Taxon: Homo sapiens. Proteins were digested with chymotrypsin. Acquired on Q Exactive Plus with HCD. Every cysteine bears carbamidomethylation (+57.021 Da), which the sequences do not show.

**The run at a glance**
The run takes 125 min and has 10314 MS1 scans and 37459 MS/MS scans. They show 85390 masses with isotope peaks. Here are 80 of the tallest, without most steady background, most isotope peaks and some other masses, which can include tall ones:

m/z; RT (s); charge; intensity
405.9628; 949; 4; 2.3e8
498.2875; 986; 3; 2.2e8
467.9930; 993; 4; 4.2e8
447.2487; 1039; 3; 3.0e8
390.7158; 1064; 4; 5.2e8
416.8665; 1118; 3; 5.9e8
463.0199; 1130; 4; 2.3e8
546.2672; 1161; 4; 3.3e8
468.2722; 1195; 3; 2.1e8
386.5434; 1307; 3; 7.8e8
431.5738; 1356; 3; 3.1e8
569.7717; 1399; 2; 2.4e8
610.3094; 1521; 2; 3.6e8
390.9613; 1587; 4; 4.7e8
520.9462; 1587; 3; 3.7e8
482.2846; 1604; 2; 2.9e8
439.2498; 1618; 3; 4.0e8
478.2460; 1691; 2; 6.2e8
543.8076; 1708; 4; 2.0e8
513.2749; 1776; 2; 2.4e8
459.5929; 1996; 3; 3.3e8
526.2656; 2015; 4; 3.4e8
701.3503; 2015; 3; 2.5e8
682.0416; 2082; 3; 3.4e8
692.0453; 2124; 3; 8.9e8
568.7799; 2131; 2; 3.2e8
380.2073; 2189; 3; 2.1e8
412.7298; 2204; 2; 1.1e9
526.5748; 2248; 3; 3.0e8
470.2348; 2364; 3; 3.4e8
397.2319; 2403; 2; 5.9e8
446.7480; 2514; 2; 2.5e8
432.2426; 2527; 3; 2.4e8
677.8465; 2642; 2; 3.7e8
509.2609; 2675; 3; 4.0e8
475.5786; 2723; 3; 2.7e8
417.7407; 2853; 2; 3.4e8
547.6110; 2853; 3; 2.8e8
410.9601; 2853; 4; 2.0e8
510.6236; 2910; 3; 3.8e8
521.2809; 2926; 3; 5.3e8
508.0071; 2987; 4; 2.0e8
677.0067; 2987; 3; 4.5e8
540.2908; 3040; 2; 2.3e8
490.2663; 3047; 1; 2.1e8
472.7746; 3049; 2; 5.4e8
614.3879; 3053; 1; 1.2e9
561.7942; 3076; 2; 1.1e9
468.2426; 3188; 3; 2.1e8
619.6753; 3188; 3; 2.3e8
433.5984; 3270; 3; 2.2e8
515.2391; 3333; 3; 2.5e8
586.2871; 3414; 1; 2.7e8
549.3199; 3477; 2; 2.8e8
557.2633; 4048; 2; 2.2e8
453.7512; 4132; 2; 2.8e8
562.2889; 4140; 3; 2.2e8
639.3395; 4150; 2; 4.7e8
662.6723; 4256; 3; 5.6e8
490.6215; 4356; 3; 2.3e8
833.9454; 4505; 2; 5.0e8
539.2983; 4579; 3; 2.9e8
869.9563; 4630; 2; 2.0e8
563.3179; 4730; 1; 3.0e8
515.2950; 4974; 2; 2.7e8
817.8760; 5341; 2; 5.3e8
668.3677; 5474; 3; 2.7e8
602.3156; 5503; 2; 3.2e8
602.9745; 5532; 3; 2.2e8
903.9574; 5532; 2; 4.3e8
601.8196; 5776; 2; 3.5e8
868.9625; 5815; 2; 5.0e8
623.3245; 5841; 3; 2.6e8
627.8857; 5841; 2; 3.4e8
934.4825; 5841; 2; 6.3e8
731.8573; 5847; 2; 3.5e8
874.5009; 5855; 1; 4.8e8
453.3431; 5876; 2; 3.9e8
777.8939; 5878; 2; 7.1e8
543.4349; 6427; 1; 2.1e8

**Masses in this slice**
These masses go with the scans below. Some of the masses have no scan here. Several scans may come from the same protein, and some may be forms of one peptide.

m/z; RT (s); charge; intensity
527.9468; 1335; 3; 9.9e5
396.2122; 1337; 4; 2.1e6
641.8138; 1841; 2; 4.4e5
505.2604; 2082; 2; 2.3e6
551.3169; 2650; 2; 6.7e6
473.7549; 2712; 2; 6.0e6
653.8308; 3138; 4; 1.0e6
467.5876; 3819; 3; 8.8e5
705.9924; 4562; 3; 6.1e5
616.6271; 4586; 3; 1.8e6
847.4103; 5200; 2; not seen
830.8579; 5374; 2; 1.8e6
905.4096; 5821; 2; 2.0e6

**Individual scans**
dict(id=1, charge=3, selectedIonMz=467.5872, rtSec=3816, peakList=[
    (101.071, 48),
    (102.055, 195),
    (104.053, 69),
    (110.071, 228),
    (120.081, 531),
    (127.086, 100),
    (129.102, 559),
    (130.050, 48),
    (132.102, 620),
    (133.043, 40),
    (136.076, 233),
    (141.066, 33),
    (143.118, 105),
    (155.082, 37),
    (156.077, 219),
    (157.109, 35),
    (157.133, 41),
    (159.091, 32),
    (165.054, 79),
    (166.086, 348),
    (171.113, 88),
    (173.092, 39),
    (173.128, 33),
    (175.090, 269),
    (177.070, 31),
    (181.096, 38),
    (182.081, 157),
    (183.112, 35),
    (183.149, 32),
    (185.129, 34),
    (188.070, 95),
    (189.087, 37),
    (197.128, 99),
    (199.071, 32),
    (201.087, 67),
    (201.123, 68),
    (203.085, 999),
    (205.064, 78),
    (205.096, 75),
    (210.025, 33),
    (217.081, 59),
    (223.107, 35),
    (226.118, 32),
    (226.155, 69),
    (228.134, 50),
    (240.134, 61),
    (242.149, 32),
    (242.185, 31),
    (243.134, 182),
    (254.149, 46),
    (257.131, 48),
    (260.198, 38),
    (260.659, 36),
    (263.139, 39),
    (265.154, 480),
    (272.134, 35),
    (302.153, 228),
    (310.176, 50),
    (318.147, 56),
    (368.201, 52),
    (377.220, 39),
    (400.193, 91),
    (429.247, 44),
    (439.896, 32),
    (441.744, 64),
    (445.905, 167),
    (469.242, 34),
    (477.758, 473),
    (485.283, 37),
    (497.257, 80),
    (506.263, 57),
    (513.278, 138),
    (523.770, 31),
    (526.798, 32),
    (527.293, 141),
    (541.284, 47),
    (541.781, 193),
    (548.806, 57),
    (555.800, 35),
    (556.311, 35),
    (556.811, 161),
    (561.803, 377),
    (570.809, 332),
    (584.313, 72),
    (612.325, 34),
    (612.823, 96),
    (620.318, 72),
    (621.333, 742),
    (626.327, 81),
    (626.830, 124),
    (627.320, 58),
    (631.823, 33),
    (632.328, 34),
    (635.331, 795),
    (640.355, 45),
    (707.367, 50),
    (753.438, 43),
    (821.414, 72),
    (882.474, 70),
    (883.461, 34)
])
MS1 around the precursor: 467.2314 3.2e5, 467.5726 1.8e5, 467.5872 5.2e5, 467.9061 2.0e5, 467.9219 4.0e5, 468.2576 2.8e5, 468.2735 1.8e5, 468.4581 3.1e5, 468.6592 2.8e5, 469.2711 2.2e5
Ions assigned: y1 +L (132.10) | b2 +RD (272.13) | b4 +AG (400.19) | b5 +L (513.28) | b6 +A (584.31) | b9++ +VRD (477.76) | b10++ +V (527.29) | b11++ +S (570.81) | b12++ +E (635.33) | y2-H2O (243.13) | y11-H2O++ (556.31) | b9-NH3++ (469.24) | b11-H2O++ (561.80) | b12-H2O++ (626.33) | a5 (485.28) | internal-AGL (242.15) | imm E (102.06) | b12-H2O++ 13C (626.83)
Assignment: RDAGLAVRDVSEL - 99%
Source protein: Bifunctional purine biosynthesis protein ATIC (ATIC, P31939)

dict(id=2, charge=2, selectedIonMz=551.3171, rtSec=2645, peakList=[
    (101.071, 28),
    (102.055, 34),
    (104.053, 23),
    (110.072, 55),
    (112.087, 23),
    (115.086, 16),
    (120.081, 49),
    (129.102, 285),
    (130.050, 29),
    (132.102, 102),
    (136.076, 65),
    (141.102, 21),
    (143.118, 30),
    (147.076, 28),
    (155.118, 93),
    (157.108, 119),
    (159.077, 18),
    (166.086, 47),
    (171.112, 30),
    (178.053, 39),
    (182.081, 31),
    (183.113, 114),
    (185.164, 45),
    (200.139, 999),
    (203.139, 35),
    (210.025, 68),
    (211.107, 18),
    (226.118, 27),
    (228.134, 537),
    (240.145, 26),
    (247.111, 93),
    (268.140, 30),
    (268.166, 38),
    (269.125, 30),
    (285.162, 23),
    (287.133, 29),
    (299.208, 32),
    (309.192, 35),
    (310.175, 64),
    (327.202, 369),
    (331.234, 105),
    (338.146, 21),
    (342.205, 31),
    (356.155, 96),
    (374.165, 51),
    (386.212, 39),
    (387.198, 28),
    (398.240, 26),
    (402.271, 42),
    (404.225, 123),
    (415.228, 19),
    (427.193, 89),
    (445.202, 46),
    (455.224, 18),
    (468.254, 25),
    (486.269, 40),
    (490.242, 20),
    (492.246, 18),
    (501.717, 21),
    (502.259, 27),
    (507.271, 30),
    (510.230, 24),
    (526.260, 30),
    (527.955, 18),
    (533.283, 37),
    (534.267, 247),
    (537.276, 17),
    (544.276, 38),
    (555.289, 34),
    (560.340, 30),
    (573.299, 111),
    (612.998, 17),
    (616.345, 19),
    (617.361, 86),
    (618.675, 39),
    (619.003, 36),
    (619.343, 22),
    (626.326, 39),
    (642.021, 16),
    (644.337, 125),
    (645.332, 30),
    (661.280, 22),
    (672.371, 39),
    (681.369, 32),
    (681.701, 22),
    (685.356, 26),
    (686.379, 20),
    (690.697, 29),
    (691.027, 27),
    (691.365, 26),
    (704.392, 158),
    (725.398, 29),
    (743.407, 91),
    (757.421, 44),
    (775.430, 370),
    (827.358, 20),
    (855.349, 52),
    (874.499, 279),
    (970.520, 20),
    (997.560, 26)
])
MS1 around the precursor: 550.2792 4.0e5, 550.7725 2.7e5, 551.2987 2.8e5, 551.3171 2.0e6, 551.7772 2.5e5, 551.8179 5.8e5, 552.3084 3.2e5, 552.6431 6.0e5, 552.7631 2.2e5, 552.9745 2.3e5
Ions assigned: y1 +L (132.10) | y2 +A (203.14) | y3 +K (331.23) | y4 +A (402.27) | y6 +GT (560.34) | y7 +G (617.36) | y8 +S (704.39) | y9 +A (775.43) | y10 +V (874.50) | b2 +NL (228.13) | b3 +V (327.20) | b4 +A (398.24) | y8-H2O (686.38) | y9-H2O (757.42) | b2-NH3 (211.11) | b3-H2O (309.19) | b3-NH3 (310.18) | a2 (200.14) | a3 (299.21) | internal-VA-CO (143.12) | internal-AS (159.08) | internal-VA (171.11) | internal-GGTA (287.13)
Assignment: NLVASGGTAKAL - 99%
Source protein: Bifunctional purine biosynthesis protein ATIC (ATIC, P31939)

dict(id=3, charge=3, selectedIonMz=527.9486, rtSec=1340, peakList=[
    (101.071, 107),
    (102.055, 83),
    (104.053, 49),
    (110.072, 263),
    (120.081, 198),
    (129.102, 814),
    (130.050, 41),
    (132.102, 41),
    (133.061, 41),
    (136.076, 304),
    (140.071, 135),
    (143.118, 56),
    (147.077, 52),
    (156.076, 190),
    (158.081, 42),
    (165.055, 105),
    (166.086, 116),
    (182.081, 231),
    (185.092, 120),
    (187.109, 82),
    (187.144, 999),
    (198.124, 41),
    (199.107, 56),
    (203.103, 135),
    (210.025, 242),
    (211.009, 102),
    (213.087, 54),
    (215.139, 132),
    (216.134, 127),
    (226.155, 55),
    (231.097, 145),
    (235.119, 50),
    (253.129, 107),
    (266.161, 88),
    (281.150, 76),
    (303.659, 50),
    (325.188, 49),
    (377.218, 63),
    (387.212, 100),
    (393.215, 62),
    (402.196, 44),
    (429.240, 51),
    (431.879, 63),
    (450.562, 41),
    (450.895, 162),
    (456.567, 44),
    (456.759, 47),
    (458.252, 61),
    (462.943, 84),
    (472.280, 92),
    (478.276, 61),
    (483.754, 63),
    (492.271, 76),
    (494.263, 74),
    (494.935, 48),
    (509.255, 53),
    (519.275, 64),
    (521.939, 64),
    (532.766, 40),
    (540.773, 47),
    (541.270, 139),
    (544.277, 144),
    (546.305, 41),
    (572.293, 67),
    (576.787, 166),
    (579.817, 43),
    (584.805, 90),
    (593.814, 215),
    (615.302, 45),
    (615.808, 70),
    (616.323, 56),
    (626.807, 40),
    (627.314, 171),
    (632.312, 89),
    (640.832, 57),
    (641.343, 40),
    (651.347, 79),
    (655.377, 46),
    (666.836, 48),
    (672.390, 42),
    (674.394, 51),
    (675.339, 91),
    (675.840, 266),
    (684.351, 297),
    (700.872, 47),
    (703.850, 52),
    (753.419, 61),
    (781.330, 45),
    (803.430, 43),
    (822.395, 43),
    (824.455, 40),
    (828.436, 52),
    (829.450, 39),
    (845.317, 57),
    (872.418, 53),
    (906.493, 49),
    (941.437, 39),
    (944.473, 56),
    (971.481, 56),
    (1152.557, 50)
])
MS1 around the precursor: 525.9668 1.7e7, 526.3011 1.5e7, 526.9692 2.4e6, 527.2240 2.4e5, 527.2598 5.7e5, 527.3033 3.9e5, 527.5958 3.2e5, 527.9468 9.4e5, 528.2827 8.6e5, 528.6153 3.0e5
Ions assigned: y1 +Y (182.08) | y2 +V (281.15) | y4 +HK (546.31) | y5 +K (674.39) | y6 +E (803.43) | y7++ +Y (483.75) | y8++ +D (541.27) | y9 +A (1152.56) | y9++ (576.79) | y10++ +K (640.83) | y11++ +S (684.35) | y11+++ (456.57) | y12+++ +L (494.26) | b2 +TL (215.14) | b6 (616.32) | b11++ (651.35) | b12++ +V (700.87) | y6-H2O++ (393.22) | y8-NH3++ (532.77) | y10-NH3++ (632.31) | y11-H2O++ (675.34) | y11-NH3++ (675.84) | a2 (187.14) | precursor-H2O+++ (521.94) | internal-SKAD (402.20) | imm E (102.06) | imm H (110.07) | imm Y (136.08)
Assignment: TLSKADYEKHKVY - 99%
Source protein: Immunoglobulin kappa constant (IGKC, P01834) (or a close relative)

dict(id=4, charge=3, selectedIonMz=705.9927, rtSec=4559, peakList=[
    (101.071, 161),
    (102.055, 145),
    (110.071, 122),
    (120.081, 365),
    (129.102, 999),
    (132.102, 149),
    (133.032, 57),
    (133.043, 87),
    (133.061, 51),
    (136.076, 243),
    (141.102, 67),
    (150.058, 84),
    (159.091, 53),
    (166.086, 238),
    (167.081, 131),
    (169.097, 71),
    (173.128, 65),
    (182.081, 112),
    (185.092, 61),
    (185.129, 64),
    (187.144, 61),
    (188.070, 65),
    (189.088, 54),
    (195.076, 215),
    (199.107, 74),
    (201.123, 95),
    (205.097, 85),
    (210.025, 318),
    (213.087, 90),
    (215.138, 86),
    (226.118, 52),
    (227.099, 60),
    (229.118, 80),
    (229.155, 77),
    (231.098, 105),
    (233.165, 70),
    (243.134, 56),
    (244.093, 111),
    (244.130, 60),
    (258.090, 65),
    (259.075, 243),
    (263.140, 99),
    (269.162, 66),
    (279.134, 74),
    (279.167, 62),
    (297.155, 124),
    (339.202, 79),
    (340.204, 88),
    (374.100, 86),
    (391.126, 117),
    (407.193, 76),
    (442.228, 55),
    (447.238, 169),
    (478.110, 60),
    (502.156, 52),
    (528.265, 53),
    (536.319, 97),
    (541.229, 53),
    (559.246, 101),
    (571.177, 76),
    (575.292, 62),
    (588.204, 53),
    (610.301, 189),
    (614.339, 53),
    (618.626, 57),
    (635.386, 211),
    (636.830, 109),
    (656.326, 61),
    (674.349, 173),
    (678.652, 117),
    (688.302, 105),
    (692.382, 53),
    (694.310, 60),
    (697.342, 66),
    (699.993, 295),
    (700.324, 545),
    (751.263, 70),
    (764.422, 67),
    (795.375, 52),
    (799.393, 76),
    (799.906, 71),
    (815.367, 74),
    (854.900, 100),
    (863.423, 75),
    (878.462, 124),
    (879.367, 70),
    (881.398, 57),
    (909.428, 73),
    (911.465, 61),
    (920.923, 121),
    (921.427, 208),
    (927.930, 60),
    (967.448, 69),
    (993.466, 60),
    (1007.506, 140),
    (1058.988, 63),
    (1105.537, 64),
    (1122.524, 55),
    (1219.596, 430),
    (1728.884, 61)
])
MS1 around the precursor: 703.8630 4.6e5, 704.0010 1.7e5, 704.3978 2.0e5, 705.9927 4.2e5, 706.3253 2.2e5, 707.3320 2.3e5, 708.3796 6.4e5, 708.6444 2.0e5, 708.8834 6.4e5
Ions assigned: y1 +F (166.09) | y2 +L (279.17) | y4 +RT (536.32) | y5 +V (635.39) | y6 +E (764.42) | y7 +N (878.46) | y8 +E (1007.51) | y9 +D (1122.52) | y10 +P (1219.60) | y10++ (610.30) | y11++ +K (674.35) | y13++ +SY (799.39) | y14++ +Q (863.42) | y15++ +D (920.92) | b3 +QM[+15.9949]D (391.13) | y9-NH3 (1105.54) | y14-NH3++ (854.90) | b2-H2O (258.09) | b2-NH3 (259.08) | b3-NH3 (374.10) | b4-NH3 (502.16) | b5-H2O (588.20) | b6-H2O (751.26) | b7-H2O (879.37) | b16-NH3++ (967.45) | a1 (101.07) | precursor-H2O+++ (699.99) | precursor-NH3+++ (700.32) | internal-PD-CO (185.09) | internal-TL-CO (187.14) | internal-EV-CO (201.12) | internal-PD (213.09) | internal-TL (215.14) | internal-EV (229.12) | internal-DQ (244.09) | imm E (102.06) | imm F (120.08) | imm Y (136.08) | y15++ 13C (921.43)
Assignment: QM[+15.9949]DQSYKPDENEVRTLF - 99%
Source protein: Bifunctional purine biosynthesis protein ATIC (ATIC, P31939)

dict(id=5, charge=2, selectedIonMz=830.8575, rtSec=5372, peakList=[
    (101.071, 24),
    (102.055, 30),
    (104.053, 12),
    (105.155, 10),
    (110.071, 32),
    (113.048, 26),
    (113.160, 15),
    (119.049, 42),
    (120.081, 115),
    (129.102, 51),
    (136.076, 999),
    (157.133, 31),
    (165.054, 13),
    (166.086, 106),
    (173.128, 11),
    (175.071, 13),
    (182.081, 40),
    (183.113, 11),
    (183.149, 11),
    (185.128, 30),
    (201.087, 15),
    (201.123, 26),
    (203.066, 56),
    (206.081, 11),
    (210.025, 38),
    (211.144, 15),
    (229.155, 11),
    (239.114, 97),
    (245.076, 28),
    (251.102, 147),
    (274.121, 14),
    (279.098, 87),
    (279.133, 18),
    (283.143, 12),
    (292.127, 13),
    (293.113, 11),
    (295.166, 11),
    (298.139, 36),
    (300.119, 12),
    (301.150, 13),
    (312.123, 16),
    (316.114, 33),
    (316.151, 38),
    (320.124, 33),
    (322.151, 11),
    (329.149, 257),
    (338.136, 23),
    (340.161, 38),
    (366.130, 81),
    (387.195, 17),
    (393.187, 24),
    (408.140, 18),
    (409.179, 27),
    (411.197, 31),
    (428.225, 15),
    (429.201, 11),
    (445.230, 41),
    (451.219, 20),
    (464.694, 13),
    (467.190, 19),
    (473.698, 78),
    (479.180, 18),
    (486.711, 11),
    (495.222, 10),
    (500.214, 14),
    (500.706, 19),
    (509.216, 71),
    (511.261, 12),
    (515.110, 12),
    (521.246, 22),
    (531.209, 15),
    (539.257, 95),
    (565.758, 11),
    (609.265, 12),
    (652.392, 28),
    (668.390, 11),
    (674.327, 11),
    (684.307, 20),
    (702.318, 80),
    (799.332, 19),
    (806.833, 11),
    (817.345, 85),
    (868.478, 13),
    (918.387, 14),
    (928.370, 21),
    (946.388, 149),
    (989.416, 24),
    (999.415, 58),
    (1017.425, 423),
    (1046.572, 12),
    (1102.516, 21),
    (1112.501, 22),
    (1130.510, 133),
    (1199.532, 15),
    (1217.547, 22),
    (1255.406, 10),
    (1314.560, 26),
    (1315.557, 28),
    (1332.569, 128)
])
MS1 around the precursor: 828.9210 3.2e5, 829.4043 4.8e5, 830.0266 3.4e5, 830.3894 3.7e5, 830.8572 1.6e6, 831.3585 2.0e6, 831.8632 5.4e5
Ions assigned: y1 +F (166.09) | y2 +Y (329.15) | y4 +SD (531.21) | b2 +TH (239.11) | b3 +T (340.16) | b4 +A (411.20) | b5 +Q (539.26) | b6 +Y (702.32) | b7 +D (817.35) | b7++ (409.18) | b8 +E (946.39) | b8++ (473.70) | b9 +A (1017.43) | b9++ (509.22) | b10 +I (1130.51) | b10++ (565.76) | b11 +S (1217.55) | b12 +D (1332.57) | b3-H2O (322.15) | b4-H2O (393.19) | b5-H2O (521.25) | b6-H2O (684.31) | b7-H2O (799.33) | b8-H2O (928.37) | b8-H2O++ (464.69) | b9-H2O (999.42) | b9-H2O++ (500.21) | b9-NH3++ (500.71) | b10-H2O (1112.50) | b11-H2O (1199.53) | b12-H2O (1314.56) | a5 (511.26) | a6 (674.33) | a8 (918.39) | a10 (1102.52) | internal-AI-CO (157.13) | internal-IS-CO (173.13) | internal-SD-CO (175.07) | internal-IS-H2O (183.11) | internal-AI (185.13) | internal-EA (201.09) | internal-IS (201.12) | internal-SD (203.07) | internal-DE (245.08) | internal-YD-CO (251.10) | internal-YD (279.10) | internal-QY (292.13) | internal-ISD-H2O (298.14) | internal-TAQ (301.15) | internal-DEA (316.11) | internal-ISD (316.15) | internal-SDY (366.13) | internal-YDE (408.14) | internal-YDEA (479.18) | imm Q (101.07) | imm E (102.06) | imm H (110.07) | imm F (120.08) | imm Y (136.08) | b12-H2O 13C (1315.56)
Assignment: THTAQYDEAISDYF - 99%
Source protein: Bifunctional purine biosynthesis protein ATIC (ATIC, P31939)

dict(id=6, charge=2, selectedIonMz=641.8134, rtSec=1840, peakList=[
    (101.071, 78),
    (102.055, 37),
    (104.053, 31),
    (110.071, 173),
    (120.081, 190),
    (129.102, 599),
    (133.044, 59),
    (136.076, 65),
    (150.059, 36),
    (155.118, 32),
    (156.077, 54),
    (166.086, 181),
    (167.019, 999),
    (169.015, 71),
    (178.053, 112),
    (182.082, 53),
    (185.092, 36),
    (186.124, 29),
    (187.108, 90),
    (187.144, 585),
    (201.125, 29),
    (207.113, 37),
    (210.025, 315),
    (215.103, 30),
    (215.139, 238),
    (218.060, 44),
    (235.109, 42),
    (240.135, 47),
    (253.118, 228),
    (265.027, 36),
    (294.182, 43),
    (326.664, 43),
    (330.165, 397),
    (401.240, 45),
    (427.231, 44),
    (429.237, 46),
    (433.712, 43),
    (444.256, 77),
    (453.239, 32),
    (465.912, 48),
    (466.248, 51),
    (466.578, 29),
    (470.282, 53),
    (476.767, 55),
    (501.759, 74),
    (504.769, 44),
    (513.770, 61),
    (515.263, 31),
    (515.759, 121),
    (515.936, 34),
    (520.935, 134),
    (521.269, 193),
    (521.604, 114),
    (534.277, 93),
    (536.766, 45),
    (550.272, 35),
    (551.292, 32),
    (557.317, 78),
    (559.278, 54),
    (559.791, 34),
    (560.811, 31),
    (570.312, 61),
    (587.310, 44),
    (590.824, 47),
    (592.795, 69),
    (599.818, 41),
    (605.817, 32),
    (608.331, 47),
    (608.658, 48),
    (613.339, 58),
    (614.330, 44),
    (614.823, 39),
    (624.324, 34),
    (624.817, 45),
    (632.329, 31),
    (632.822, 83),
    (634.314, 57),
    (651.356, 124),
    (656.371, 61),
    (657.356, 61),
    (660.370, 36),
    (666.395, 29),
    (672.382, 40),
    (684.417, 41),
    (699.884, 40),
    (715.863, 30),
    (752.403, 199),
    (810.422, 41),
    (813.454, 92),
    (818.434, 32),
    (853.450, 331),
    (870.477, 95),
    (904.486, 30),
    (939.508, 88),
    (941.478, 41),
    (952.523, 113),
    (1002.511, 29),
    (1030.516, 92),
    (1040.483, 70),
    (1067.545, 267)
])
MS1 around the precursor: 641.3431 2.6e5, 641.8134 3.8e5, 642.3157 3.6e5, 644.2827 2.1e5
Ions assigned: y1 +F (166.09) | y2 +S (253.12) | y9 (1040.48) | b5 (470.28) | b7 +LT (684.42) | b8 +E (813.45) | b9 +G (870.48) | b10 +C (1030.52) | b10++ (515.76) | b11++ +S (559.28) | y2-H2O (235.11) | b9-NH3 (853.45) | b9-NH3++ (427.23) | b11-H2O++ (550.27) | a10 (1002.51) | imm E (102.06) | imm F (120.08) | imm C(cam) (133.04)
Assignment: GGKARLTEGCSF - 99%
Source protein: Small ribosomal subunit protein eS27 (RPS27, P42677) (or a close relative)

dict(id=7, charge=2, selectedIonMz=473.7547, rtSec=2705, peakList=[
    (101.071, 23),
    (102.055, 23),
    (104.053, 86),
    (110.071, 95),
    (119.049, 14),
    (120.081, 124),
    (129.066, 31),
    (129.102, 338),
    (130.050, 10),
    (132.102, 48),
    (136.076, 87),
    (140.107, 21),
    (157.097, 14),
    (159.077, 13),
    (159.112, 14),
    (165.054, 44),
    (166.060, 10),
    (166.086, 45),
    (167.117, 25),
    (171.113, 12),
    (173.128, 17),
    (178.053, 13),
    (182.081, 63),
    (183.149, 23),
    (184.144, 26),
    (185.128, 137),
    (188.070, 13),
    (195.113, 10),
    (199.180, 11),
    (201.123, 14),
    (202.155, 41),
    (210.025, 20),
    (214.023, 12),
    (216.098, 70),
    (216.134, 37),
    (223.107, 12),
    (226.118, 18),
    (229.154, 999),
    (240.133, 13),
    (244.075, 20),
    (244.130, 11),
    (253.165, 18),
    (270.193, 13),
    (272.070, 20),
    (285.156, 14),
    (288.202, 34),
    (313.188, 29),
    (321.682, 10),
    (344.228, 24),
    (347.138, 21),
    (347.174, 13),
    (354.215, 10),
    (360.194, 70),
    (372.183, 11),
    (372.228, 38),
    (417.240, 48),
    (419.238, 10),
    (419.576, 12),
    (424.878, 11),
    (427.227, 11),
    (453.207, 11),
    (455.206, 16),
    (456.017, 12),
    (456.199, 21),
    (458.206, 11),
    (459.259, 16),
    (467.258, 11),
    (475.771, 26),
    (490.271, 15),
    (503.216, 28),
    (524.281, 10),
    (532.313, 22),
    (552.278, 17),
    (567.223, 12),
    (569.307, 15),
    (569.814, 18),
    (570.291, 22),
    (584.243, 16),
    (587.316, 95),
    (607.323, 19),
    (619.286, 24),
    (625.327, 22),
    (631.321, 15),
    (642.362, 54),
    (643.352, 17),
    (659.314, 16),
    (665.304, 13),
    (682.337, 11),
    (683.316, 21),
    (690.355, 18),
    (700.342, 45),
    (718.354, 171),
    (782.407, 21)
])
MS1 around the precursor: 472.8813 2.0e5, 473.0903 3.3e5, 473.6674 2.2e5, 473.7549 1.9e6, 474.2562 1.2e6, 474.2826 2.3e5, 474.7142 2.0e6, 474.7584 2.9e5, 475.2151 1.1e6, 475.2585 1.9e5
Ions assigned: y1 +L (132.10) | y2 +P (229.15) | y3 +M (360.19) | b2 +SK (216.13) | b4 +GV (372.23) | b5 +S (459.26) | b6 +Q (587.32) | b7 +M (718.35) | b4-H2O (354.22) | b6-H2O (569.31) | b6-NH3 (570.29) | b6-H2O++ (285.16) | b7-H2O (700.34) | a4 (344.23) | a7 (690.36) | internal-GV-CO (129.10) | internal-GV (157.10) | internal-SQ (216.10) | internal-GVS-H2O (226.12) | internal-GVS (244.13) | internal-SQM (347.14) | imm Q (101.07) | imm M (104.05)
Assignment: SKGVSQMPL - 99%
Source protein: Bifunctional purine biosynthesis protein ATIC (ATIC, P31939)

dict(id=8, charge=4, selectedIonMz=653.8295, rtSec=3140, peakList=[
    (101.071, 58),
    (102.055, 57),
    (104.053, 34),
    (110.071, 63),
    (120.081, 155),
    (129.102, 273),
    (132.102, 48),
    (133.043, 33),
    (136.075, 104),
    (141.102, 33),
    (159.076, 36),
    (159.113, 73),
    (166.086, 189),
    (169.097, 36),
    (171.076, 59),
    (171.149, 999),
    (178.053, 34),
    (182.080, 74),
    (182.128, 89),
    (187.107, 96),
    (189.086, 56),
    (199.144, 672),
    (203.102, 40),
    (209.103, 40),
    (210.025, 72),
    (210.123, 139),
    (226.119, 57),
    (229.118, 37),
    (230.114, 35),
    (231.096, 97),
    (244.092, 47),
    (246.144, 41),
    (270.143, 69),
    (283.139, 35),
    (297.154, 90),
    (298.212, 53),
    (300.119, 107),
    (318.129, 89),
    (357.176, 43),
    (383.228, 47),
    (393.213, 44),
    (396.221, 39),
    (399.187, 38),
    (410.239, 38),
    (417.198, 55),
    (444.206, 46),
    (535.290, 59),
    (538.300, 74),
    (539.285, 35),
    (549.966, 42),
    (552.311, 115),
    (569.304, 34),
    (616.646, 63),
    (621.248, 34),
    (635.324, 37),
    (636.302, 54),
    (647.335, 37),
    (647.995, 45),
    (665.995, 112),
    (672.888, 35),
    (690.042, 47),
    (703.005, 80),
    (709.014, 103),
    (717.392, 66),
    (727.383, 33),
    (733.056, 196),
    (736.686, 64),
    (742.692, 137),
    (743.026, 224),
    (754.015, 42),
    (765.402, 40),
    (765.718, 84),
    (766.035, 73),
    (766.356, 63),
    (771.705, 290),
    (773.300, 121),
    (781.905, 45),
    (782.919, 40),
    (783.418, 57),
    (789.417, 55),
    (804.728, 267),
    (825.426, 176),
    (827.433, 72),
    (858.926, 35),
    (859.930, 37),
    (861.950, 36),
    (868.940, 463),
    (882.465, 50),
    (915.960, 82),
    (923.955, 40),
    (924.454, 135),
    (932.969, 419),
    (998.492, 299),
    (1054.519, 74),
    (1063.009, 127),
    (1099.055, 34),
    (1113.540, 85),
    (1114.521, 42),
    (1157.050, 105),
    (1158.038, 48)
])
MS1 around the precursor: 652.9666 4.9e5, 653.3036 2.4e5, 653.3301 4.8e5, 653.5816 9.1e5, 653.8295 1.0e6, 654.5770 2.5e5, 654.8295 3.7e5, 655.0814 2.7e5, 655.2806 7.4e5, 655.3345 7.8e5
Ions assigned: y1 +L (132.10) | y9++ (552.31) | y12++ +SKD (717.39) | y13++ +E (781.91) | y14++ +S (825.43) | y15++ +S (868.94) | y16++ +Q (932.97) | y17++ +M (998.49) | y17+++ (666.00) | y18++ +E (1063.01) | y18+++ (709.01) | y19++ +T (1113.54) | y19+++ (742.69) | y20++ +S (1157.05) | y20+++ (771.71) | y21+++ +V (804.73) | b2 +VV (199.14) | b3 +V (298.21) | y6-NH3++ (393.21) | y15-H2O++ (859.93) | y16-H2O++ (923.96) | y16-NH3++ (924.45) | a2 (171.15) | internal-VS-CO (159.11) | internal-VS-H2O (169.10) | internal-ST-H2O (171.08) | internal-VS (187.11) | internal-ST (189.09) | internal-TE-CO (203.10) | internal-TE (231.10) | internal-STE-H2O (300.12) | internal-STE (318.13) | internal-VSTE (417.20) | imm Q (101.07) | imm E (102.06) | imm M (104.05) | y19+++ 13C (743.03)
Assignment: VVVSTEMQSSESKDTSLETRRQL at M+2 - 99%
Source protein: Bifunctional purine biosynthesis protein ATIC (ATIC, P31939)

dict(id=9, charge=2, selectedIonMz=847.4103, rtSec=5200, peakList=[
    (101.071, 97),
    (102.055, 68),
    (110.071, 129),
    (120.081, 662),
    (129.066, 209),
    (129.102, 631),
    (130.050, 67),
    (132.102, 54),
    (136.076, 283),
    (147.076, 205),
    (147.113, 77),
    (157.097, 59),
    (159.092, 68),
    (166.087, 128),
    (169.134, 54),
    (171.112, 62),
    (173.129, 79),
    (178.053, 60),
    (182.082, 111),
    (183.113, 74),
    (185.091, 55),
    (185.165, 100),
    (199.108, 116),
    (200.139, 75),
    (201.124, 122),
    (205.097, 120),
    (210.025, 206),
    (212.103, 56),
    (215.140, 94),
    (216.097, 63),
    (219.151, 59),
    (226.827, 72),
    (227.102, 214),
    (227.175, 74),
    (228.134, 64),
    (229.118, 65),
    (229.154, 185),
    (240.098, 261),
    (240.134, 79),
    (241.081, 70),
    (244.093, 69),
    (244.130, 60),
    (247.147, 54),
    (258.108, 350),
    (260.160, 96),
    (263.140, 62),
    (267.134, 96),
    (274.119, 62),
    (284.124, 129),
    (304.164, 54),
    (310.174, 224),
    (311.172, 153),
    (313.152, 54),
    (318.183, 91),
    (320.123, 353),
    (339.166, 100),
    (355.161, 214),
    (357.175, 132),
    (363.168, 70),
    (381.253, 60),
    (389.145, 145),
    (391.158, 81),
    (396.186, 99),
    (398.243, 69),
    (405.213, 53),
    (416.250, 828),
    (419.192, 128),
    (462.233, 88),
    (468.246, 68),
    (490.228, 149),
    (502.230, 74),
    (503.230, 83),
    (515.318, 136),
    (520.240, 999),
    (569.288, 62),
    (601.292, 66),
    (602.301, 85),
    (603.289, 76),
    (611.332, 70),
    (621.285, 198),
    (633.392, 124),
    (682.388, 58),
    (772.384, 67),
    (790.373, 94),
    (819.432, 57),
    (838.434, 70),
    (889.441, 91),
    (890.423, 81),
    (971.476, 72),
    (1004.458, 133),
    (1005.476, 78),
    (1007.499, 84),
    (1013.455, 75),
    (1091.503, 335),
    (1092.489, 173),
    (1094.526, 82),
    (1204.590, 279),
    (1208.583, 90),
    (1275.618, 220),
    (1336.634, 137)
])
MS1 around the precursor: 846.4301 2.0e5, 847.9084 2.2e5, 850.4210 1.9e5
Ions assigned: y1 +K (147.11) | y4 +PTA (416.25) | y5 +V (515.32) | y7 +CD (790.37) | y8 +V (889.44) | y9 +D (1004.46) | y10 +S (1091.50) | y11 +L (1204.59) | y12 +A (1275.62) | b3 +GDF (320.12) | b4 +V (419.19) | b5 +A (490.23) | y1-H2O (129.10) | y2-H2O (200.14) | y2-NH3 (201.12) | y4-H2O (398.24) | a5 (462.23) | internal-FVA (318.18) | imm F (120.08)
Assignment: GDFVALSDVCDVPTAK - 99%
Source protein: Bifunctional purine biosynthesis protein ATIC (ATIC, P31939)

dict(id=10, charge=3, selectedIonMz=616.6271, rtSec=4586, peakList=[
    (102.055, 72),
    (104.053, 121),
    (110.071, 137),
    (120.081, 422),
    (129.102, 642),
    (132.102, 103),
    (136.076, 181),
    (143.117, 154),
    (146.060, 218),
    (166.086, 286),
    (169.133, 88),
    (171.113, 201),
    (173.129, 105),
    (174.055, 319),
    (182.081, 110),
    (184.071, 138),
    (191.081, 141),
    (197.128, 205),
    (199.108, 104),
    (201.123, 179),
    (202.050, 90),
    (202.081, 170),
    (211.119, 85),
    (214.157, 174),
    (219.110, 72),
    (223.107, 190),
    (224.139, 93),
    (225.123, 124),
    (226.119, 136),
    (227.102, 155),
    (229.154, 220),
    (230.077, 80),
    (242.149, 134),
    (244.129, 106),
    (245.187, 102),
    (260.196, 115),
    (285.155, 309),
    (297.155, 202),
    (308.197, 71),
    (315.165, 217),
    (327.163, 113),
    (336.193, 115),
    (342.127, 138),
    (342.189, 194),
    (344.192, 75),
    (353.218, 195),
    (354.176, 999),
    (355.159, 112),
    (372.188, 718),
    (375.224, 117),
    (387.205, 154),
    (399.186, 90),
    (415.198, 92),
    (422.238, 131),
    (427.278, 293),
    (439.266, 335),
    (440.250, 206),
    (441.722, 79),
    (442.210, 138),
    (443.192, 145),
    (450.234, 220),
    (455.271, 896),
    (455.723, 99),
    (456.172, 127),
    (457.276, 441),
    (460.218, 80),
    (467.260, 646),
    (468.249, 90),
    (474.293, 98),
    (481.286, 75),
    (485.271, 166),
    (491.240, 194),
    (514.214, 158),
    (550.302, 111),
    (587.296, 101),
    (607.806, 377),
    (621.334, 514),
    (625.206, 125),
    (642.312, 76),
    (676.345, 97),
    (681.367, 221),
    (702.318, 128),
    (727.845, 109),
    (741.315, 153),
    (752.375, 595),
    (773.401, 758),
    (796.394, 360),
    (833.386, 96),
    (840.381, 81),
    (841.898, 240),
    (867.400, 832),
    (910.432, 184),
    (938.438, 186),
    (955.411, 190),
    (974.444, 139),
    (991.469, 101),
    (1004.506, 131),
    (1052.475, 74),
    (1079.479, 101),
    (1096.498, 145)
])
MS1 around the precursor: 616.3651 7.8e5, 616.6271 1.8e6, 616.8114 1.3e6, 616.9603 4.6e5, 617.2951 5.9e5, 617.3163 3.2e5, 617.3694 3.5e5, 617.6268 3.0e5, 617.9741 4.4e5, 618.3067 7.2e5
Ions assigned: y1 +F (166.09) | y4 +RLD (550.30) | y5 +A (621.33) | y6 +M (752.38) | y7 +D (867.40) | y8 +A (938.44) | y9 +N (1052.48) | b3 +ARN (342.19) | b4 +I (455.27) | b6 +PE (681.37) | b7 +D (796.39) | b8 +N (910.43) | b8++ (455.72) | b9++ +A (491.24) | b10 +D (1096.50) | b13++ +MAR (727.85) | b15++ +LD (841.90) | b2-NH3 (211.12) | b10-NH3 (1079.48) | b15-NH3++ (833.39) | a4 (427.28) | internal-PED (342.13) | internal-PEDN (456.17) | internal-RNIP (481.29) | imm E (102.06) | imm M (104.05) | imm F (120.08)
Assignment: ARNIPEDNADMARLDF - 99%
Source protein: Bifunctional purine biosynthesis protein ATIC (ATIC, P31939)

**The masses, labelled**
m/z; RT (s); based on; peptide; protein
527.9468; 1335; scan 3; TLSKADYEKHKVY; IGKC (or a close relative)
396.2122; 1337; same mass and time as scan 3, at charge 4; TLSKADYEKHKVY; IGKC (or a close relative)
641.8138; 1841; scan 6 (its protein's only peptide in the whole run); GGKARLTEGCSF; RPS27 (or a close relative) (rests on one peptide)
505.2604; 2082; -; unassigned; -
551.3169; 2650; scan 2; NLVASGGTAKAL; ATIC
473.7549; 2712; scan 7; SKGVSQMPL; ATIC
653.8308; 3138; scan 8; VVVSTEMQSSESKDTSLETRRQL at M+2; ATIC
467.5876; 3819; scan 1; RDAGLAVRDVSEL; ATIC
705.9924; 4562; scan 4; QM[+15.9949]DQSYKPDENEVRTLF; ATIC
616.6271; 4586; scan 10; ARNIPEDNADMARLDF; ATIC
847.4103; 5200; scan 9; GDFVALSDVCDVPTAK; ATIC
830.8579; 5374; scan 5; THTAQYDEAISDYF; ATIC
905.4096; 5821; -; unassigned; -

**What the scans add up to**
- Scans 1, 2, 4, 5, 7, 8, 9 and 10: 8 peptides of Bifunctional purine biosynthesis protein ATIC (ATIC, P31939). These scans cover residues 30-54, 78-93, 152-174, 180-193, 198-206, 316-331 and 366-382 of its 592 residues.